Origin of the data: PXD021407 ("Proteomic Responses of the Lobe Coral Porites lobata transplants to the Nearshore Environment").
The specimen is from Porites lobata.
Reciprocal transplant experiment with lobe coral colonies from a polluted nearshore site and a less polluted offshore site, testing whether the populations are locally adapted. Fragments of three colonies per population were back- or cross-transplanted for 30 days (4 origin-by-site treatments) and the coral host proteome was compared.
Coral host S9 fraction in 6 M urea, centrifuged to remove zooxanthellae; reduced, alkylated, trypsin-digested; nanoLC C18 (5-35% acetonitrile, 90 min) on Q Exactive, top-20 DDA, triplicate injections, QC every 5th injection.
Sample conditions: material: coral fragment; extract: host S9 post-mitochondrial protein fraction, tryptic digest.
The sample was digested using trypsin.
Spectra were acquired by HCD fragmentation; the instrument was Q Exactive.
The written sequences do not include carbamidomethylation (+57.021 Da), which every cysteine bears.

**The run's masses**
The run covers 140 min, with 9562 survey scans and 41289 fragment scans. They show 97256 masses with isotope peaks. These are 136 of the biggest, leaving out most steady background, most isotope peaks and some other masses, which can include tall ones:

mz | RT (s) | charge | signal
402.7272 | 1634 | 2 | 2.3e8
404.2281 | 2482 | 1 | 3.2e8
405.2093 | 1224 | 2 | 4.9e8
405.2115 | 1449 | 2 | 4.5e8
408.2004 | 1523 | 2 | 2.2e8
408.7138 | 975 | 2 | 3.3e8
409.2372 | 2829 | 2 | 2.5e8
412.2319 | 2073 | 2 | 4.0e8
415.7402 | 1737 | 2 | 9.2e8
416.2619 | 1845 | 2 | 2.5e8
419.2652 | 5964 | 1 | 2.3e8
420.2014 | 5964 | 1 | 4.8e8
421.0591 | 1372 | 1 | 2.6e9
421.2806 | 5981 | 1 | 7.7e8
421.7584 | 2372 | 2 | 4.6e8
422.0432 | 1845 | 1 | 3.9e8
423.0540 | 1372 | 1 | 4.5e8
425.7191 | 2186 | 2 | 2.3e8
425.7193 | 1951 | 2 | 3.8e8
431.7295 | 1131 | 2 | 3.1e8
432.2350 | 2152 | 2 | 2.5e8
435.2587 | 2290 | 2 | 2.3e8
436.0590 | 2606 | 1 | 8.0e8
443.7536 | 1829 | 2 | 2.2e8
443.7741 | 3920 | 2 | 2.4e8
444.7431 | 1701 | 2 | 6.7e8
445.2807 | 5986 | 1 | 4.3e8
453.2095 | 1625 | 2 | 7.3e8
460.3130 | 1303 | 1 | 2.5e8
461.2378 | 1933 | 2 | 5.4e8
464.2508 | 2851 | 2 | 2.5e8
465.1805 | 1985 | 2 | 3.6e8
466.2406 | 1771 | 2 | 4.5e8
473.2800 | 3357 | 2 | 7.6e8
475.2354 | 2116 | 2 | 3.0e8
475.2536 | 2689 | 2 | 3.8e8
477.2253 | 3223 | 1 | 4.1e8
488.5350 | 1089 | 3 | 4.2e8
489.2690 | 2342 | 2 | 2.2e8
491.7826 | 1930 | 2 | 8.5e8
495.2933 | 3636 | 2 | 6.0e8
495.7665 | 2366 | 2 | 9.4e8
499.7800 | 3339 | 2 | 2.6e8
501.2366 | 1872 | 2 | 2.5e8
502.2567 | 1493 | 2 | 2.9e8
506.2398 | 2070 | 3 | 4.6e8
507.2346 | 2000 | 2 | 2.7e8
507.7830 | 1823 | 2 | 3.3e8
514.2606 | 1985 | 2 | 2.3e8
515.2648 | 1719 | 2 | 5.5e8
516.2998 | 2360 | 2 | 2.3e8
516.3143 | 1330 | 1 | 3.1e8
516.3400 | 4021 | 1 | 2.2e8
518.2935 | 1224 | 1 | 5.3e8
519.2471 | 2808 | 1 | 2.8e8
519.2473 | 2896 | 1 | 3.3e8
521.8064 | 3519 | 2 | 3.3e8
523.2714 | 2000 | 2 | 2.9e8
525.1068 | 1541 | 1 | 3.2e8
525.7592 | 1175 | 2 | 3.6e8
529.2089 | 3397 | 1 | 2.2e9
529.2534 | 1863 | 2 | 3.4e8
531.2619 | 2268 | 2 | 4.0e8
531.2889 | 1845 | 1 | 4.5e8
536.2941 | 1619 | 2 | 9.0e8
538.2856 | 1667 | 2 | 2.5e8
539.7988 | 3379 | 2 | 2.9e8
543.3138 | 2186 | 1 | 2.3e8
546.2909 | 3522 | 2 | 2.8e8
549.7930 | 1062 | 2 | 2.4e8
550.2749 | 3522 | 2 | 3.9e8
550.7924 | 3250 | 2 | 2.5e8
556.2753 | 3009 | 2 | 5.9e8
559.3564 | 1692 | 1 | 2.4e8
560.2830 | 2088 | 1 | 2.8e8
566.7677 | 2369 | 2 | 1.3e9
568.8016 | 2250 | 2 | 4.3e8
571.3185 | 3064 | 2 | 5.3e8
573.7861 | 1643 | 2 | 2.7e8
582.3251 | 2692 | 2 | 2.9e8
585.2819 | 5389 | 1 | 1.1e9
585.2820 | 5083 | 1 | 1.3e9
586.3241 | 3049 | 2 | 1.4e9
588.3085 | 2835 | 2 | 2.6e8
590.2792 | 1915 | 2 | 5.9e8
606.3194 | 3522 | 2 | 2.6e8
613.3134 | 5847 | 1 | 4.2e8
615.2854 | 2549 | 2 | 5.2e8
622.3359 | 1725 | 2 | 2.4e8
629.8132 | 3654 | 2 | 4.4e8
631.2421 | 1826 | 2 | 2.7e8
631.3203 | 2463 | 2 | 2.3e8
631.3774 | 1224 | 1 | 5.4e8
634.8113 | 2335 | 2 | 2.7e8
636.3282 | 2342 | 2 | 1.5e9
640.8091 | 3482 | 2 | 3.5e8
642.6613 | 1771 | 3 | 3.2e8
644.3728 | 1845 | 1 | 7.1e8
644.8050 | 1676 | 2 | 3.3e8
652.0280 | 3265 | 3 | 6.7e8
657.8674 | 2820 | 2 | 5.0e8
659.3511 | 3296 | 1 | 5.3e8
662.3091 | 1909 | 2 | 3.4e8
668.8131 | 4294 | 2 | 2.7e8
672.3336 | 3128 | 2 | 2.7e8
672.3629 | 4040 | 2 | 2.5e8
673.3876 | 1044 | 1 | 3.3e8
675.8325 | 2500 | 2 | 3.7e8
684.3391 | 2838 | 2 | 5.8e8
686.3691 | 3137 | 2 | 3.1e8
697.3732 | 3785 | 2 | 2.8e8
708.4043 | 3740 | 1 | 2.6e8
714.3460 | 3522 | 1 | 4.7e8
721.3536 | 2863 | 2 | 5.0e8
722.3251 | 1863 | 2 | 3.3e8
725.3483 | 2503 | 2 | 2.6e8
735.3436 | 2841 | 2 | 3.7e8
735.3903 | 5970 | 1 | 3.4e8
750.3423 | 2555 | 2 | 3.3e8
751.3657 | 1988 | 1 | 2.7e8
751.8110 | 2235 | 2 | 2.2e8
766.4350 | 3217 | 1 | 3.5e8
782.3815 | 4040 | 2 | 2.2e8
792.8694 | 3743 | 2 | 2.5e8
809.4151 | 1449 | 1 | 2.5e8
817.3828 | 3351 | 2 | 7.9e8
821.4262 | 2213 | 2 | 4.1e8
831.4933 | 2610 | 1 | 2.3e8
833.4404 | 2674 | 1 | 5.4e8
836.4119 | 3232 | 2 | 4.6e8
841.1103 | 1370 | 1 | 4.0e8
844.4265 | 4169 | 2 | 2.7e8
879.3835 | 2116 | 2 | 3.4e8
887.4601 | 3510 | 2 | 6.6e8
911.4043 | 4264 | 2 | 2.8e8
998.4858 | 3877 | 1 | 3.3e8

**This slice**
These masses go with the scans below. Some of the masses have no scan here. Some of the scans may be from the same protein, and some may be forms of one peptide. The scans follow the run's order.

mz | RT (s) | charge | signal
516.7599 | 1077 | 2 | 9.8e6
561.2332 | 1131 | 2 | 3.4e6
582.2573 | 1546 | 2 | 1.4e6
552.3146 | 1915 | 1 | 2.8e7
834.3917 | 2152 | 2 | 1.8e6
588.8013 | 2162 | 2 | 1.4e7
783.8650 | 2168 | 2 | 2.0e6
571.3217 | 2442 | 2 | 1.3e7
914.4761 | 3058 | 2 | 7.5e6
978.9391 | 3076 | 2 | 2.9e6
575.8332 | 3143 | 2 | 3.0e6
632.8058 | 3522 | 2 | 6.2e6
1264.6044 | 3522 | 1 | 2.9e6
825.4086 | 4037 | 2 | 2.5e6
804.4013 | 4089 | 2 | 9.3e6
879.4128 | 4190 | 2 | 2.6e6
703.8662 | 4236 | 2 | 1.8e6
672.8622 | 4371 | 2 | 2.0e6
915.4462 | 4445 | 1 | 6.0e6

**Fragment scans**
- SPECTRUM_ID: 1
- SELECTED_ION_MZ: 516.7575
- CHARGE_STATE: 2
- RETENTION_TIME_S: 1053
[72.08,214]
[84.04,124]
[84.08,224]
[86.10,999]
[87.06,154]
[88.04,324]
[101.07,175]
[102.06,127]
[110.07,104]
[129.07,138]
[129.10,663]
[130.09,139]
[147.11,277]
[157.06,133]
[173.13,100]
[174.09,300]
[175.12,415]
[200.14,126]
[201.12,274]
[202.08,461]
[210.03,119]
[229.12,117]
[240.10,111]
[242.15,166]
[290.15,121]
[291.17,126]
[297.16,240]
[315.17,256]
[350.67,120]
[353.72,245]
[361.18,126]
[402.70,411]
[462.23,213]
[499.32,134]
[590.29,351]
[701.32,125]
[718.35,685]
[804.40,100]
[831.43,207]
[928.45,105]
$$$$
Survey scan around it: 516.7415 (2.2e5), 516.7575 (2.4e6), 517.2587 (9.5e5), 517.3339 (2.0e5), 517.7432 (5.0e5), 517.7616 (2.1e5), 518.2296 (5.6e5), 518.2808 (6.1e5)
Proposed sequence: NSIQQTGER, probability 99%
From: Dystrophin (PLOB_00032335, A0ABN8P1V0)
Peak annotations: 86.10 immonium L/I, 718.35 y6, 202.08 b2, 175.12 y1, 590.29 y5, 174.09 a2, 201.12 int. SI, 315.17 b3, 297.16 b3-H2O, 462.23 y4, 831.43 y7, 101.07 immonium Q, 242.15 int. IQ, 87.06 a1, 102.06 immonium E, 361.18 y3, 701.32 y6-NH3, 84.04 immonium E-H2O, 350.67 y6-H2O^2, 173.13 int. SI-CO

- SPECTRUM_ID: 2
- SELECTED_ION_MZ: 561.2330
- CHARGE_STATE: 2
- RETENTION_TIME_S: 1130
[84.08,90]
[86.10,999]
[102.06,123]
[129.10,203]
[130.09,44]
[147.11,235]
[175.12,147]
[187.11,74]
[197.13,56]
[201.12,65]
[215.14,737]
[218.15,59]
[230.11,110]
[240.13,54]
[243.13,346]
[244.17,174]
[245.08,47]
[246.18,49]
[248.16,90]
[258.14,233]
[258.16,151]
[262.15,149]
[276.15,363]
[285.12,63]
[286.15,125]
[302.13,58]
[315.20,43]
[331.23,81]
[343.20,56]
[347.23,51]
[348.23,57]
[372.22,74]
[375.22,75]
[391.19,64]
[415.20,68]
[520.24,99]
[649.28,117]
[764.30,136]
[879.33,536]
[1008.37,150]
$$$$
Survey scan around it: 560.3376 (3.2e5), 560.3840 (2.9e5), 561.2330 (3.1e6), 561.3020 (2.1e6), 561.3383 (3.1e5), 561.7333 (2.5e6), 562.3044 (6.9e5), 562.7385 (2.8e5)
Proposed sequence: LEDDEEESR, probability 99%
From: Uncharacterized protein (PLOB_00006025, A0ABN8QGR9)
Peak annotations: 86.10 immonium L/I, 215.14 a2, 879.33 y7, 243.13 b2, 1008.37 y8, 262.15 y2, 175.12 y1, 764.30 y6, 102.06 immonium E, 649.28 y5, 520.24 y4, 391.19 y3, 245.08 int. ED

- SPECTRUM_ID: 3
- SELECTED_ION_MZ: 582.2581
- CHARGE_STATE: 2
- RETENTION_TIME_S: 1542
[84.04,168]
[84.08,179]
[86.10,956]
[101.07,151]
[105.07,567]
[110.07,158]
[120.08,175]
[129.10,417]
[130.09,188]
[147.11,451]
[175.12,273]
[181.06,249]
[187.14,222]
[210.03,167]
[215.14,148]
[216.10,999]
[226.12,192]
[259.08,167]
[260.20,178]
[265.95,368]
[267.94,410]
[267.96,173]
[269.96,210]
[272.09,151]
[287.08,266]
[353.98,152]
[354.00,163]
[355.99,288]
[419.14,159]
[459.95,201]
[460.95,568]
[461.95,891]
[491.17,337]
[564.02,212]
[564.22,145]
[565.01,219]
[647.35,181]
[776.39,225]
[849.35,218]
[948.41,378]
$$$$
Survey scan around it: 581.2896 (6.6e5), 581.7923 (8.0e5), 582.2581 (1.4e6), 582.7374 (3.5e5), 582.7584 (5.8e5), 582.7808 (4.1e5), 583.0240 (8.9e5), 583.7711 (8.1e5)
Proposed sequence: SQVEDDDDLK, probability 75%; alternatively something unlisted, probability 25%
From: CARD domain-containing protein (PLOB_00028229, A0ABN8NU99), if the peptide is right
Peak annotations: 216.10 b2, 86.10 immonium L/I, 147.11 y1, 129.10 y1-H2O, 948.41 y8, 849.35 y7, 130.09 y1-NH3, 84.08 immonium K-NH3, 260.20 y2, 84.04 immonium E-H2O, 101.07 immonium Q

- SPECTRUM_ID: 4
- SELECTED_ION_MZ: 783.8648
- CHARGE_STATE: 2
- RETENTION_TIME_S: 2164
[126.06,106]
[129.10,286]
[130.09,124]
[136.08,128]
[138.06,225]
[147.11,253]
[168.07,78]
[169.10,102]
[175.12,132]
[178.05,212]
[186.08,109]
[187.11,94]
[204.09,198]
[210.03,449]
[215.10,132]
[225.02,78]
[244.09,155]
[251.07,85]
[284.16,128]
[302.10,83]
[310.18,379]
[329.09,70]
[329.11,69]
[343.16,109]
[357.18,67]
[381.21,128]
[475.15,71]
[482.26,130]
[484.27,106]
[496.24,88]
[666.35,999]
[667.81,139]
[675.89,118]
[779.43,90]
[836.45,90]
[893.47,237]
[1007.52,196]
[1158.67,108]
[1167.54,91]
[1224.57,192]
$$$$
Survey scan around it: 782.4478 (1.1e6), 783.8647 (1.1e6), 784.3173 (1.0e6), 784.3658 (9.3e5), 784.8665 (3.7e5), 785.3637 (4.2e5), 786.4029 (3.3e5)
Proposed sequence: VDQGCNGGLPSTAYK, probability 99%
From: Uncharacterized protein (PLOB_00031855, A0ABN8NWY7)
Peak annotations: 666.35 y6, 310.18 y2, 129.10 y1-H2O, 147.11 y1, 893.47 y9, 1007.52 y10, 1224.57 y12, 244.09 int. DQ, 667.81 y13-H2O^2, 215.10 b2, 482.26 y4, 136.08 immonium Y, 381.21 y3, 130.09 y1-NH3, 343.16 b3, 187.11 a2, 1167.54 y11, 779.43 y7, 836.45 y8, 357.18 int. PSTA

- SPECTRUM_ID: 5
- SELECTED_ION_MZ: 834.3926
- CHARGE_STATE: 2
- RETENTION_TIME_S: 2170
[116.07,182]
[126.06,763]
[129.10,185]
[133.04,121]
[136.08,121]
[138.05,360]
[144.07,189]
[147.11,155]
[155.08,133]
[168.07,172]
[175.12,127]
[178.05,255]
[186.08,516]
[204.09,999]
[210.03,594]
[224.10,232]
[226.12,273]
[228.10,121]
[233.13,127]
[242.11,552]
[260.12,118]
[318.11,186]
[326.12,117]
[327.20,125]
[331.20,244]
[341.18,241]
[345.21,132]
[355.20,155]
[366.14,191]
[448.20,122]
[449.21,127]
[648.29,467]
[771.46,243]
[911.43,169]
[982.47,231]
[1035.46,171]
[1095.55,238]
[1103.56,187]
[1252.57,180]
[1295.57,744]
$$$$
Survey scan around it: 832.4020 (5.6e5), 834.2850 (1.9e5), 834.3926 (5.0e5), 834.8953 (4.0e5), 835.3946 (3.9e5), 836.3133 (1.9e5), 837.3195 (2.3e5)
Proposed sequence: ATSLPYSEQESQEAK, probability 90%
From: CARD domain-containing protein (PLOB_00028229, A0ABN8NU99)
Peak annotations: 1295.57 y11, 242.11 b3-H2O, 648.29 y11^2, 129.10 y1-H2O, 1035.46 y9, 147.11 y1, 355.20 b4-H2O, 155.08 b2-H2O, 136.08 immonium Y, 260.12 b3

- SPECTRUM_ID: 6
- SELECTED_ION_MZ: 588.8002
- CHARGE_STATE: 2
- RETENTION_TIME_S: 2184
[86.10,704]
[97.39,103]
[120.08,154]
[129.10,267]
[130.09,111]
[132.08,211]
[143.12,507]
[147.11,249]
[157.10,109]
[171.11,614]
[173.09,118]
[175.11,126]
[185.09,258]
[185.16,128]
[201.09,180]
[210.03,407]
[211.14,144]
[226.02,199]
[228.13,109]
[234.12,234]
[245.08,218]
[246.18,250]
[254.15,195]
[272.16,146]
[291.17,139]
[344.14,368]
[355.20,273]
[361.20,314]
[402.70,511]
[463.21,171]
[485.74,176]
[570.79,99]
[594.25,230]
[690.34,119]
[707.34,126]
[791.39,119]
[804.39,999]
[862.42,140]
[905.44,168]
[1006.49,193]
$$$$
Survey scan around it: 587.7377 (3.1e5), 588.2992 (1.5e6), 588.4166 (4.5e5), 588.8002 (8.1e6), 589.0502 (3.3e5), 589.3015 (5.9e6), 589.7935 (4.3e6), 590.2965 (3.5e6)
Proposed sequence: VATTPLMGDGSK, probability 99%
From: Na(+)/K(+)-exchanging ATPase (PLOB_00019890, A0ABN8RF38)
Peak annotations: 804.39 y8, 86.10 immonium L/I, 171.11 b2, 402.70 y8^2, 143.12 a2, 355.20 b4-H2O, 129.10 y1-H2O, 147.11 y1, 594.25 y6, 254.15 b3-H2O, 1006.49 y10, 463.21 y5, 905.44 y9, 272.16 b3, 211.14 int. PL, 291.17 y3, 707.34 y7, 173.09 int. AT, 130.09 y1-NH3

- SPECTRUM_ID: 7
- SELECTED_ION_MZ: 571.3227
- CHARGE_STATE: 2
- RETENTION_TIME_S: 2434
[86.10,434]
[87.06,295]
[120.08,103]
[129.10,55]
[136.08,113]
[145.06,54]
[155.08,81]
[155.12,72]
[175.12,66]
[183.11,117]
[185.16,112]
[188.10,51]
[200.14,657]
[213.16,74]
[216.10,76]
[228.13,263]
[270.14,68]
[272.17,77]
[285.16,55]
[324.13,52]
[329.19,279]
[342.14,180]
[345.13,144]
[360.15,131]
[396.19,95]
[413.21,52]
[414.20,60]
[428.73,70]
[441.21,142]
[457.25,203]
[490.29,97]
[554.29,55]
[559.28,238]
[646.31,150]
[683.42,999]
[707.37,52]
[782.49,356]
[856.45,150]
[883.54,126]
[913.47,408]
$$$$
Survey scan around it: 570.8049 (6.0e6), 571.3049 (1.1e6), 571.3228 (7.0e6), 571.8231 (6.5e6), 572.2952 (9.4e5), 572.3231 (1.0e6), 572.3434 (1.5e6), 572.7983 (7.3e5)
Proposed sequence: GSNTVLLQGPR, probability 99%
From: Large ribosomal subunit protein uL15/eL18 domain-containing protein (PLOB_00038616, A0ABN8P7F7)
Peak annotations: 683.42 y6, 86.10 immonium L/I, 782.49 y7, 87.06 immonium N, 329.19 y3, 457.25 y4, 342.14 b4-H2O, 441.21 b5-H2O, 360.15 b4, 883.54 y8, 185.16 int. VL-CO, 490.29 y9-H2O^2, 155.08 int. GP, 272.17 y2, 216.10 int. NT, 213.16 int. VL, 175.12 y1, 554.29 b6-H2O, 145.06 b2, 188.10 int. NT-CO
Probable second peptide in the scan: NIGPLSPEASR, charge 2, m/z 570.81; its peaks: 228.13 b2, 285.16 b3, 559.28 y5, 646.31 y6, 856.45 y8, 913.47 y9

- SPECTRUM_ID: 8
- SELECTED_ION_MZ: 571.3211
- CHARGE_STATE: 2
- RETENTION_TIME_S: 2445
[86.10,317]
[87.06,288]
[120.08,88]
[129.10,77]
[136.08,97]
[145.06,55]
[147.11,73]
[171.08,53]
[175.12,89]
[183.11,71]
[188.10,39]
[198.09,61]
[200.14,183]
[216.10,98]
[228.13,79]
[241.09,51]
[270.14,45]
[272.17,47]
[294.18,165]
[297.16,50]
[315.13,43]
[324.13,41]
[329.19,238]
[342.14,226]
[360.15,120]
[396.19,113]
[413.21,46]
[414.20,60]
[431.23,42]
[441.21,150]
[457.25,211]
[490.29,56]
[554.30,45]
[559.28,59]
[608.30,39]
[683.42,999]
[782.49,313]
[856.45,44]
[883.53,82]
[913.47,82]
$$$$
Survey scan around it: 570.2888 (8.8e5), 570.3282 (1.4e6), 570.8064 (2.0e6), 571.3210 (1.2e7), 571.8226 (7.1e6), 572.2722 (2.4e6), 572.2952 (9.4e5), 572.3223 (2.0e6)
The same precursor as scan 7 and at about the same time. The peaks in common include scan 7's b4, y1, y2, y3, y4, y6, y7 and y8.
Proposed sequence: GSNTVLLQGPR, probability 99%
From: Large ribosomal subunit protein uL15/eL18 domain-containing protein (PLOB_00038616, A0ABN8P7F7)
Peak annotations: 683.42 y6, 86.10 immonium L/I, 782.49 y7, 87.06 immonium N, 329.19 y3, 342.14 b4-H2O, 457.25 y4, 441.21 b5-H2O, 360.15 b4, 216.10 int. NT, 175.12 y1, 883.53 y8, 198.09 int. NT-H2O, 490.29 y9-H2O^2, 145.06 b2, 241.09 b3-H2O, 272.17 y2, 554.30 b6-H2O, 188.10 int. NT-CO

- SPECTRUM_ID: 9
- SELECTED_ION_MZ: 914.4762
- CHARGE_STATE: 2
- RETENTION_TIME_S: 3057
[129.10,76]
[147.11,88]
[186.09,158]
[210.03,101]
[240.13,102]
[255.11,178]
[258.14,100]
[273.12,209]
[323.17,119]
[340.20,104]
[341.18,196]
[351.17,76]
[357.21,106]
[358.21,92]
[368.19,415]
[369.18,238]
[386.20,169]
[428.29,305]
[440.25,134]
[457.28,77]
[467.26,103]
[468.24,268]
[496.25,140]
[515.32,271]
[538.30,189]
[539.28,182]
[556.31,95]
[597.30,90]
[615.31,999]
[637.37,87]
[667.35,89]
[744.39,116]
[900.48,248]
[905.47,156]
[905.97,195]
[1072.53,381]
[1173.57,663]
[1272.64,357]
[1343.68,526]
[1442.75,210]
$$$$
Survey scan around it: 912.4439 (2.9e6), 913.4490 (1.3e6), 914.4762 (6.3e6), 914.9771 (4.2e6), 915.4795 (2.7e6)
Proposed sequence: QGSIVAVTGDGVNDSPALK, probability 99%
From: Na(+)/K(+)-exchanging ATPase (PLOB_00019890, A0ABN8RF38)
Peak annotations: 1173.57 y12, 1343.68 y14, 368.19 b4-H2O, 1072.53 y11, 1272.64 y13, 428.29 y4, 515.32 y5, 468.24 b5-NH3, 900.48 y9, 369.18 b4-NH3, 1442.75 y15, 273.12 b3, 905.97 precursor-H2O^2 M+1, 538.30 b6-H2O, 539.28 b6-NH3, 255.11 b3-H2O, 386.20 b4, 186.09 b2, 905.47 precursor-H2O^2, 744.39 y7, 357.21 int. GSIV, 467.26 b5-H2O, 240.13 int. GSI-H2O, 258.14 int. GSI, 556.31 b6, 358.21 a4, 147.11 y1, 637.37 b7-H2O, 129.10 y1-H2O

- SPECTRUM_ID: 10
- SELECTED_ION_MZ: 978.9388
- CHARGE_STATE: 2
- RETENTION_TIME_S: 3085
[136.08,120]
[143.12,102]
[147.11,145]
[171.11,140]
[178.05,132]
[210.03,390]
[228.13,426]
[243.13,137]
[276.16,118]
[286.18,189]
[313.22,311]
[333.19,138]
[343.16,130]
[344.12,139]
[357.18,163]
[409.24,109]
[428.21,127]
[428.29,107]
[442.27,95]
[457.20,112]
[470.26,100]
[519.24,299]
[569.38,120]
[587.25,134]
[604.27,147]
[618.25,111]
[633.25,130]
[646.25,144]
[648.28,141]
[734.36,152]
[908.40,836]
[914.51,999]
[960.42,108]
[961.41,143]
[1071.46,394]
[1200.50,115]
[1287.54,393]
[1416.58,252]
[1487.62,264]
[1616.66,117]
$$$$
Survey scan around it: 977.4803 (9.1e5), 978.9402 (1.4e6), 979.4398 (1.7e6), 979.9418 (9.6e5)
Proposed sequence: LGGLEAESEYPYEGADEK, probability 99%
From: Uncharacterized protein (PLOB_00031855, A0ABN8NWY7)
Peak annotations: 908.40 y8, 228.13 b3, 1071.46 y9, 1287.54 y11, 519.24 y5, 1487.62 y13, 1416.58 y12, 357.18 int. GGLE, 147.11 y1, 648.28 y6, 171.11 b2, 243.13 int. LE, 633.25 int. PYEGAD, 136.08 immonium Y, 276.16 y2, 1616.66 y14, 1200.50 y10, 143.12 a2, 470.26 b5, 442.27 a5

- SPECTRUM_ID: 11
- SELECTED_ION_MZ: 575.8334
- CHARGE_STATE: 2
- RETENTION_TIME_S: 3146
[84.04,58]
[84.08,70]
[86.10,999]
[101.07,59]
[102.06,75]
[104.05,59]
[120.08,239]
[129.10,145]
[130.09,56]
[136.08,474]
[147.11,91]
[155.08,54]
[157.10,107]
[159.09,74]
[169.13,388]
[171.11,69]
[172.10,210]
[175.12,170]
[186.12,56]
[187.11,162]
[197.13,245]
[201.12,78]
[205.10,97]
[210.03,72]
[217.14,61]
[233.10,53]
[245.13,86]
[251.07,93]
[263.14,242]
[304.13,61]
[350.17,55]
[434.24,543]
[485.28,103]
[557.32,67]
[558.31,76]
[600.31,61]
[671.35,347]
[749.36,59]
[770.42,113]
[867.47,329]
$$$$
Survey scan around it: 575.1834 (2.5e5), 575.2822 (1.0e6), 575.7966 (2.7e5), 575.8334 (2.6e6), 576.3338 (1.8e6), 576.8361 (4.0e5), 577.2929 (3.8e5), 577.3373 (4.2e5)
Proposed sequence: LGIPVADVNPR, probability 99%
From: a variant or close relative of Na(+)/K(+)-exchanging ATPase (PLOB_00019890, A0ABN8RF38)
Peak annotations: 86.10 immonium L/I, 434.24 y8^2, 169.13 int. PV-CO, 671.35 y6, 867.47 y8, 197.13 int. PV, 175.12 y1, 770.42 y7, 485.28 y4, 171.11 b2, 600.31 y5

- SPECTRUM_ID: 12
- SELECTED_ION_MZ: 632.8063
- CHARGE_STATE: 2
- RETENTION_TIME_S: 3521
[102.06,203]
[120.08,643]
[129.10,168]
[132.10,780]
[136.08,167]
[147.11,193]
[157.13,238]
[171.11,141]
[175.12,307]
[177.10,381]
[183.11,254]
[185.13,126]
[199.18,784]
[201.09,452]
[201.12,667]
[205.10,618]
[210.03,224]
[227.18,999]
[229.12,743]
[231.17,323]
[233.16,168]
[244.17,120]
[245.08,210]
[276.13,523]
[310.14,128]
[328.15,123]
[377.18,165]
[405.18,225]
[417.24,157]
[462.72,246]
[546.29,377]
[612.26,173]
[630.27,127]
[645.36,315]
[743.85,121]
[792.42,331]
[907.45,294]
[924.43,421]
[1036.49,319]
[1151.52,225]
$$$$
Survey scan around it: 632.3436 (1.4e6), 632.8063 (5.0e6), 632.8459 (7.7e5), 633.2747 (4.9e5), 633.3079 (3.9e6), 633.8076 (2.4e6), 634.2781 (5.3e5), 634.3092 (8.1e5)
Proposed sequence: LDEDFVELER, probability 99%
From: Endophilin-A (PLOB_00000915, A0ABN8N5T3)
Peak annotations: 229.12 b2, 201.12 a2, 120.08 immonium F, 546.29 y4, 792.42 y6, 1036.49 y8, 645.36 y5, 175.12 y1, 907.45 y7, 1151.52 y9, 102.06 immonium E, 417.24 y3

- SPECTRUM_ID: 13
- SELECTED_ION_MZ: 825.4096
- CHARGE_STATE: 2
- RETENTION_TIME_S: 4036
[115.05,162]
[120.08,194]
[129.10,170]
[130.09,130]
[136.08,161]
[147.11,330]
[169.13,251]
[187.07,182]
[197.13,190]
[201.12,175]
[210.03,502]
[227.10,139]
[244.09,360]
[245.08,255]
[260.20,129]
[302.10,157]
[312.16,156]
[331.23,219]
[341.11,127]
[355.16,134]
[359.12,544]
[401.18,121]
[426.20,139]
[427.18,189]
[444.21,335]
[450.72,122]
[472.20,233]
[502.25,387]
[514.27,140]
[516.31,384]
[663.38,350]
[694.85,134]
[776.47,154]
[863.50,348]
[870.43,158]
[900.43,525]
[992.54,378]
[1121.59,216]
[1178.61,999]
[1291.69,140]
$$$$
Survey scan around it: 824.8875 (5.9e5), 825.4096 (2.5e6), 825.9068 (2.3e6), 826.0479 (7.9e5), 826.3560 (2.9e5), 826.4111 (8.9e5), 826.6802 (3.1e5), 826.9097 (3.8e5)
Proposed sequence: GGEDLGEESLFGQALK, probability 90%
From: Endophilin-A (PLOB_00000915, A0ABN8N5T3)
Peak annotations: 1178.61 y11, 359.12 b4, 516.31 y5, 992.54 y9, 244.09 b3, 663.38 y6, 863.50 y8, 444.21 a5, 147.11 y1, 245.08 int. ED, 472.20 b5, 331.23 y3, 1121.59 y10, 120.08 immonium F, 187.07 int. GE, 201.12 int. SL, 129.10 y1-H2O, 115.05 b2, 302.10 int. GED, 776.47 y7, 1291.69 y12, 694.85 y13-H2O^2, 130.09 y1-NH3, 260.20 y2, 341.11 b4-H2O

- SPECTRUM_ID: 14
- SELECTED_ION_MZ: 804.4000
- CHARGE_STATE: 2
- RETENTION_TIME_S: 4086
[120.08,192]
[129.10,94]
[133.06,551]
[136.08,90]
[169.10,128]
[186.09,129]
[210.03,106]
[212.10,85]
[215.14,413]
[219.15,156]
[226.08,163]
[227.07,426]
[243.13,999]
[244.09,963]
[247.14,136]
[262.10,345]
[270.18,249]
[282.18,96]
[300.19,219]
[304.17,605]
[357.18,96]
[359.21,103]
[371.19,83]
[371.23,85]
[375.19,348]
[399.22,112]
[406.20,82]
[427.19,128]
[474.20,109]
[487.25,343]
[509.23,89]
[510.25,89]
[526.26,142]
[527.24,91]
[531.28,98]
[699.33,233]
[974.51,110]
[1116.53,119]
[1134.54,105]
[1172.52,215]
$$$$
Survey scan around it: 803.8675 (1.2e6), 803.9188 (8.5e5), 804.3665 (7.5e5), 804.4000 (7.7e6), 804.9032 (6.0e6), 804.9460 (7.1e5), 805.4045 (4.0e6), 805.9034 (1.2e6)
Proposed sequence: unknown

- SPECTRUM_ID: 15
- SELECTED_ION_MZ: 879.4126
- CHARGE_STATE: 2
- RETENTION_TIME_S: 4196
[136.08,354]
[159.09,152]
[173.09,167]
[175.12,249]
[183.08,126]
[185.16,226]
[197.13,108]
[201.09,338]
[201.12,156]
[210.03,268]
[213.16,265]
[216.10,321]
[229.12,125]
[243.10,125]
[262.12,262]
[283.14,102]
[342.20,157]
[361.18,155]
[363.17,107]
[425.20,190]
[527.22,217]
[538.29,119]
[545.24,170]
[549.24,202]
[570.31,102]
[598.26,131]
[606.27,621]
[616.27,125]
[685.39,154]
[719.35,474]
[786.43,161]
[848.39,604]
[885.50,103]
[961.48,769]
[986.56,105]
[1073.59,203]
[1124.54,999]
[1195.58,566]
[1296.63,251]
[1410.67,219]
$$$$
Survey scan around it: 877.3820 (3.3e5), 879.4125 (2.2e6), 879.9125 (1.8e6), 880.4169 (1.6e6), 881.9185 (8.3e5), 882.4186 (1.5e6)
Proposed sequence: EAFNTAYLELGGMGER, probability 99%
From: Na(+)/K(+)-exchanging ATPase (PLOB_00019890, A0ABN8RF38)
Peak annotations: 1124.54 y10, 961.48 y9, 606.27 y6, 848.39 y8, 1195.58 y11, 719.35 y7, 136.08 immonium Y, 201.09 b2, 216.10 int. NT, 262.12 int. FN, 1296.63 y12, 175.12 y1, 1410.67 y13, 549.24 y5, 545.24 b5-H2O, 173.09 a2, 361.18 y3, 183.08 b2-H2O, 616.27 b6-H2O, 363.17 int. FNT

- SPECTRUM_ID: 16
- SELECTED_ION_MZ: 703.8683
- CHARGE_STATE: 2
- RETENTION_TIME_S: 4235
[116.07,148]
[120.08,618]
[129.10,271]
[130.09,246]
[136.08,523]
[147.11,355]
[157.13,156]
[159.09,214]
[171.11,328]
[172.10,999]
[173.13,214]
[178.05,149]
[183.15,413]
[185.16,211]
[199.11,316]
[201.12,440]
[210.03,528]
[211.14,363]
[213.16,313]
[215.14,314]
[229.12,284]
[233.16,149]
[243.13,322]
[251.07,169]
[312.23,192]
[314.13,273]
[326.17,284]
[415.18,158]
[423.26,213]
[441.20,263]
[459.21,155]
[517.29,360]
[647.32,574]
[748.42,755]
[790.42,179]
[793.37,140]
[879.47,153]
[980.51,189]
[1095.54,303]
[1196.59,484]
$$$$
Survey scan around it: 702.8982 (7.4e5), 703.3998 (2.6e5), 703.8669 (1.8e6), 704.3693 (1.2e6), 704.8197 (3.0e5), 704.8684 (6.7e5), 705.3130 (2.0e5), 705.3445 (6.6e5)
Proposed sequence: LPTDTMPLDYLK, probability 99%
From: Uncharacterized protein (PLOB_00023631, A0ABN8NPP6)
Peak annotations: 748.42 y6, 647.32 y11^2, 136.08 immonium Y, 1196.59 y10, 183.15 a2, 211.14 b2, 147.11 y1, 1095.54 y9, 326.17 int. PLD, 314.13 int. PTD, 129.10 y1-H2O, 130.09 y1-NH3, 423.26 y3, 980.51 y8, 415.18 int. PTDT, 879.47 y7

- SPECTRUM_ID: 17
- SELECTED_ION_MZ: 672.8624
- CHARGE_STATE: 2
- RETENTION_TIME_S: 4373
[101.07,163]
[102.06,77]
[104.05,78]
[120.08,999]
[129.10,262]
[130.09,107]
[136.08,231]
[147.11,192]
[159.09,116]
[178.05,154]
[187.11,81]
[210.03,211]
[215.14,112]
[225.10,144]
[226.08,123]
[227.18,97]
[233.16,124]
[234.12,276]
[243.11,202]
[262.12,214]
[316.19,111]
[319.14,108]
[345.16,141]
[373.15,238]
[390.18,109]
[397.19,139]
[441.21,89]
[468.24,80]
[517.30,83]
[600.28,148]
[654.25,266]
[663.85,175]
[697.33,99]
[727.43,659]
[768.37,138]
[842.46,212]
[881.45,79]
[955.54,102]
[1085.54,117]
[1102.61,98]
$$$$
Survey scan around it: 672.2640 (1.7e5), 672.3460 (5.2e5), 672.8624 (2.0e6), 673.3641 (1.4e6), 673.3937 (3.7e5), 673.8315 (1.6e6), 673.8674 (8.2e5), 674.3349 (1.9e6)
Proposed sequence: QNFLDPLEQLK, probability 99%
From: Endophilin-A (PLOB_00000915, A0ABN8N5T3)
Peak annotations: 120.08 immonium F, 727.43 y6, 234.12 int. NF-CO, 129.10 y1-H2O, 373.15 b3-NH3, 262.12 int. NF, 842.46 y7, 243.11 b2, 147.11 y1, 663.85 precursor-H2O^2, 101.07 a1, 600.28 b5-H2O, 225.10 b2-H2O, 226.08 b2-NH3, 390.18 b3, 130.09 y1-NH3, 955.54 y8, 697.33 b6-H2O, 1102.61 y9, 517.30 y4, 468.24 int. PLEQ, 102.06 immonium E

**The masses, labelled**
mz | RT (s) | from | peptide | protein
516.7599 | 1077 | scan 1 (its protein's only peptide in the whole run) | NSIQQTGER | Dystrophin (A0ABN8P1V0) (rests on one peptide)
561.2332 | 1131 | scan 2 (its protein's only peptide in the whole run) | LEDDEEESR | Uncharacterized protein (A0ABN8QGR9) (rests on one peptide)
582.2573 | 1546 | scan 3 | SQVEDDDDLK (uncertain) | CARD domain-containing protein (A0ABN8NU99), if the peptide is right
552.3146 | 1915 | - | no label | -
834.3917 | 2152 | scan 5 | ATSLPYSEQESQEAK | CARD domain-containing protein (A0ABN8NU99)
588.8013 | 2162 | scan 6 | VATTPLMGDGSK | Na(+)/K(+)-exchanging ATPase (A0ABN8RF38)
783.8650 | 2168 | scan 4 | VDQGCNGGLPSTAYK | Uncharacterized protein (A0ABN8NWY7)
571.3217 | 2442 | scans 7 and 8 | GSNTVLLQGPR | Large ribosomal subunit protein uL15/eL18 domain-containing protein (A0ABN8P7F7)
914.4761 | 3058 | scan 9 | QGSIVAVTGDGVNDSPALK | Na(+)/K(+)-exchanging ATPase (A0ABN8RF38)
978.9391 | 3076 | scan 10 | LGGLEAESEYPYEGADEK | Uncharacterized protein (A0ABN8NWY7)
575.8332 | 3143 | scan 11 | LGIPVADVNPR | a variant or close relative of Na(+)/K(+)-exchanging ATPase (A0ABN8RF38)
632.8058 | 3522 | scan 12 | LDEDFVELER | Endophilin-A (A0ABN8N5T3)
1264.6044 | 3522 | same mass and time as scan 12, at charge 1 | LDEDFVELER | Endophilin-A (A0ABN8N5T3)
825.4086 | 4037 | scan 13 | GGEDLGEESLFGQALK | Endophilin-A (A0ABN8N5T3)
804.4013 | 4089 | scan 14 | no label | -
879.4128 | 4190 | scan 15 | EAFNTAYLELGGMGER | Na(+)/K(+)-exchanging ATPase (A0ABN8RF38)
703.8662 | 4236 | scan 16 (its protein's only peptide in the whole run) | LPTDTMPLDYLK | Uncharacterized protein (A0ABN8NPP6) (rests on one peptide)
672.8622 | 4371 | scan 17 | QNFLDPLEQLK | Endophilin-A (A0ABN8N5T3)
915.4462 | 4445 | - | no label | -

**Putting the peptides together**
- Scans 4 and 10: 2 peptides of Uncharacterized protein (PLOB_00031855, A0ABN8NWY7). These scans cover residues 322-336 and 341-358 of its 482 residues.
- Scans 6, 9, 11 and 15: 4 peptides of Na(+)/K(+)-exchanging ATPase (PLOB_00019890, A0ABN8RF38) or of its close relatives.
- Scans 12, 13 and 17: 3 peptides of Endophilin-A (PLOB_00000915, A0ABN8N5T3). These scans cover residues 29-38, 100-115 and 137-147 of its 354 residues.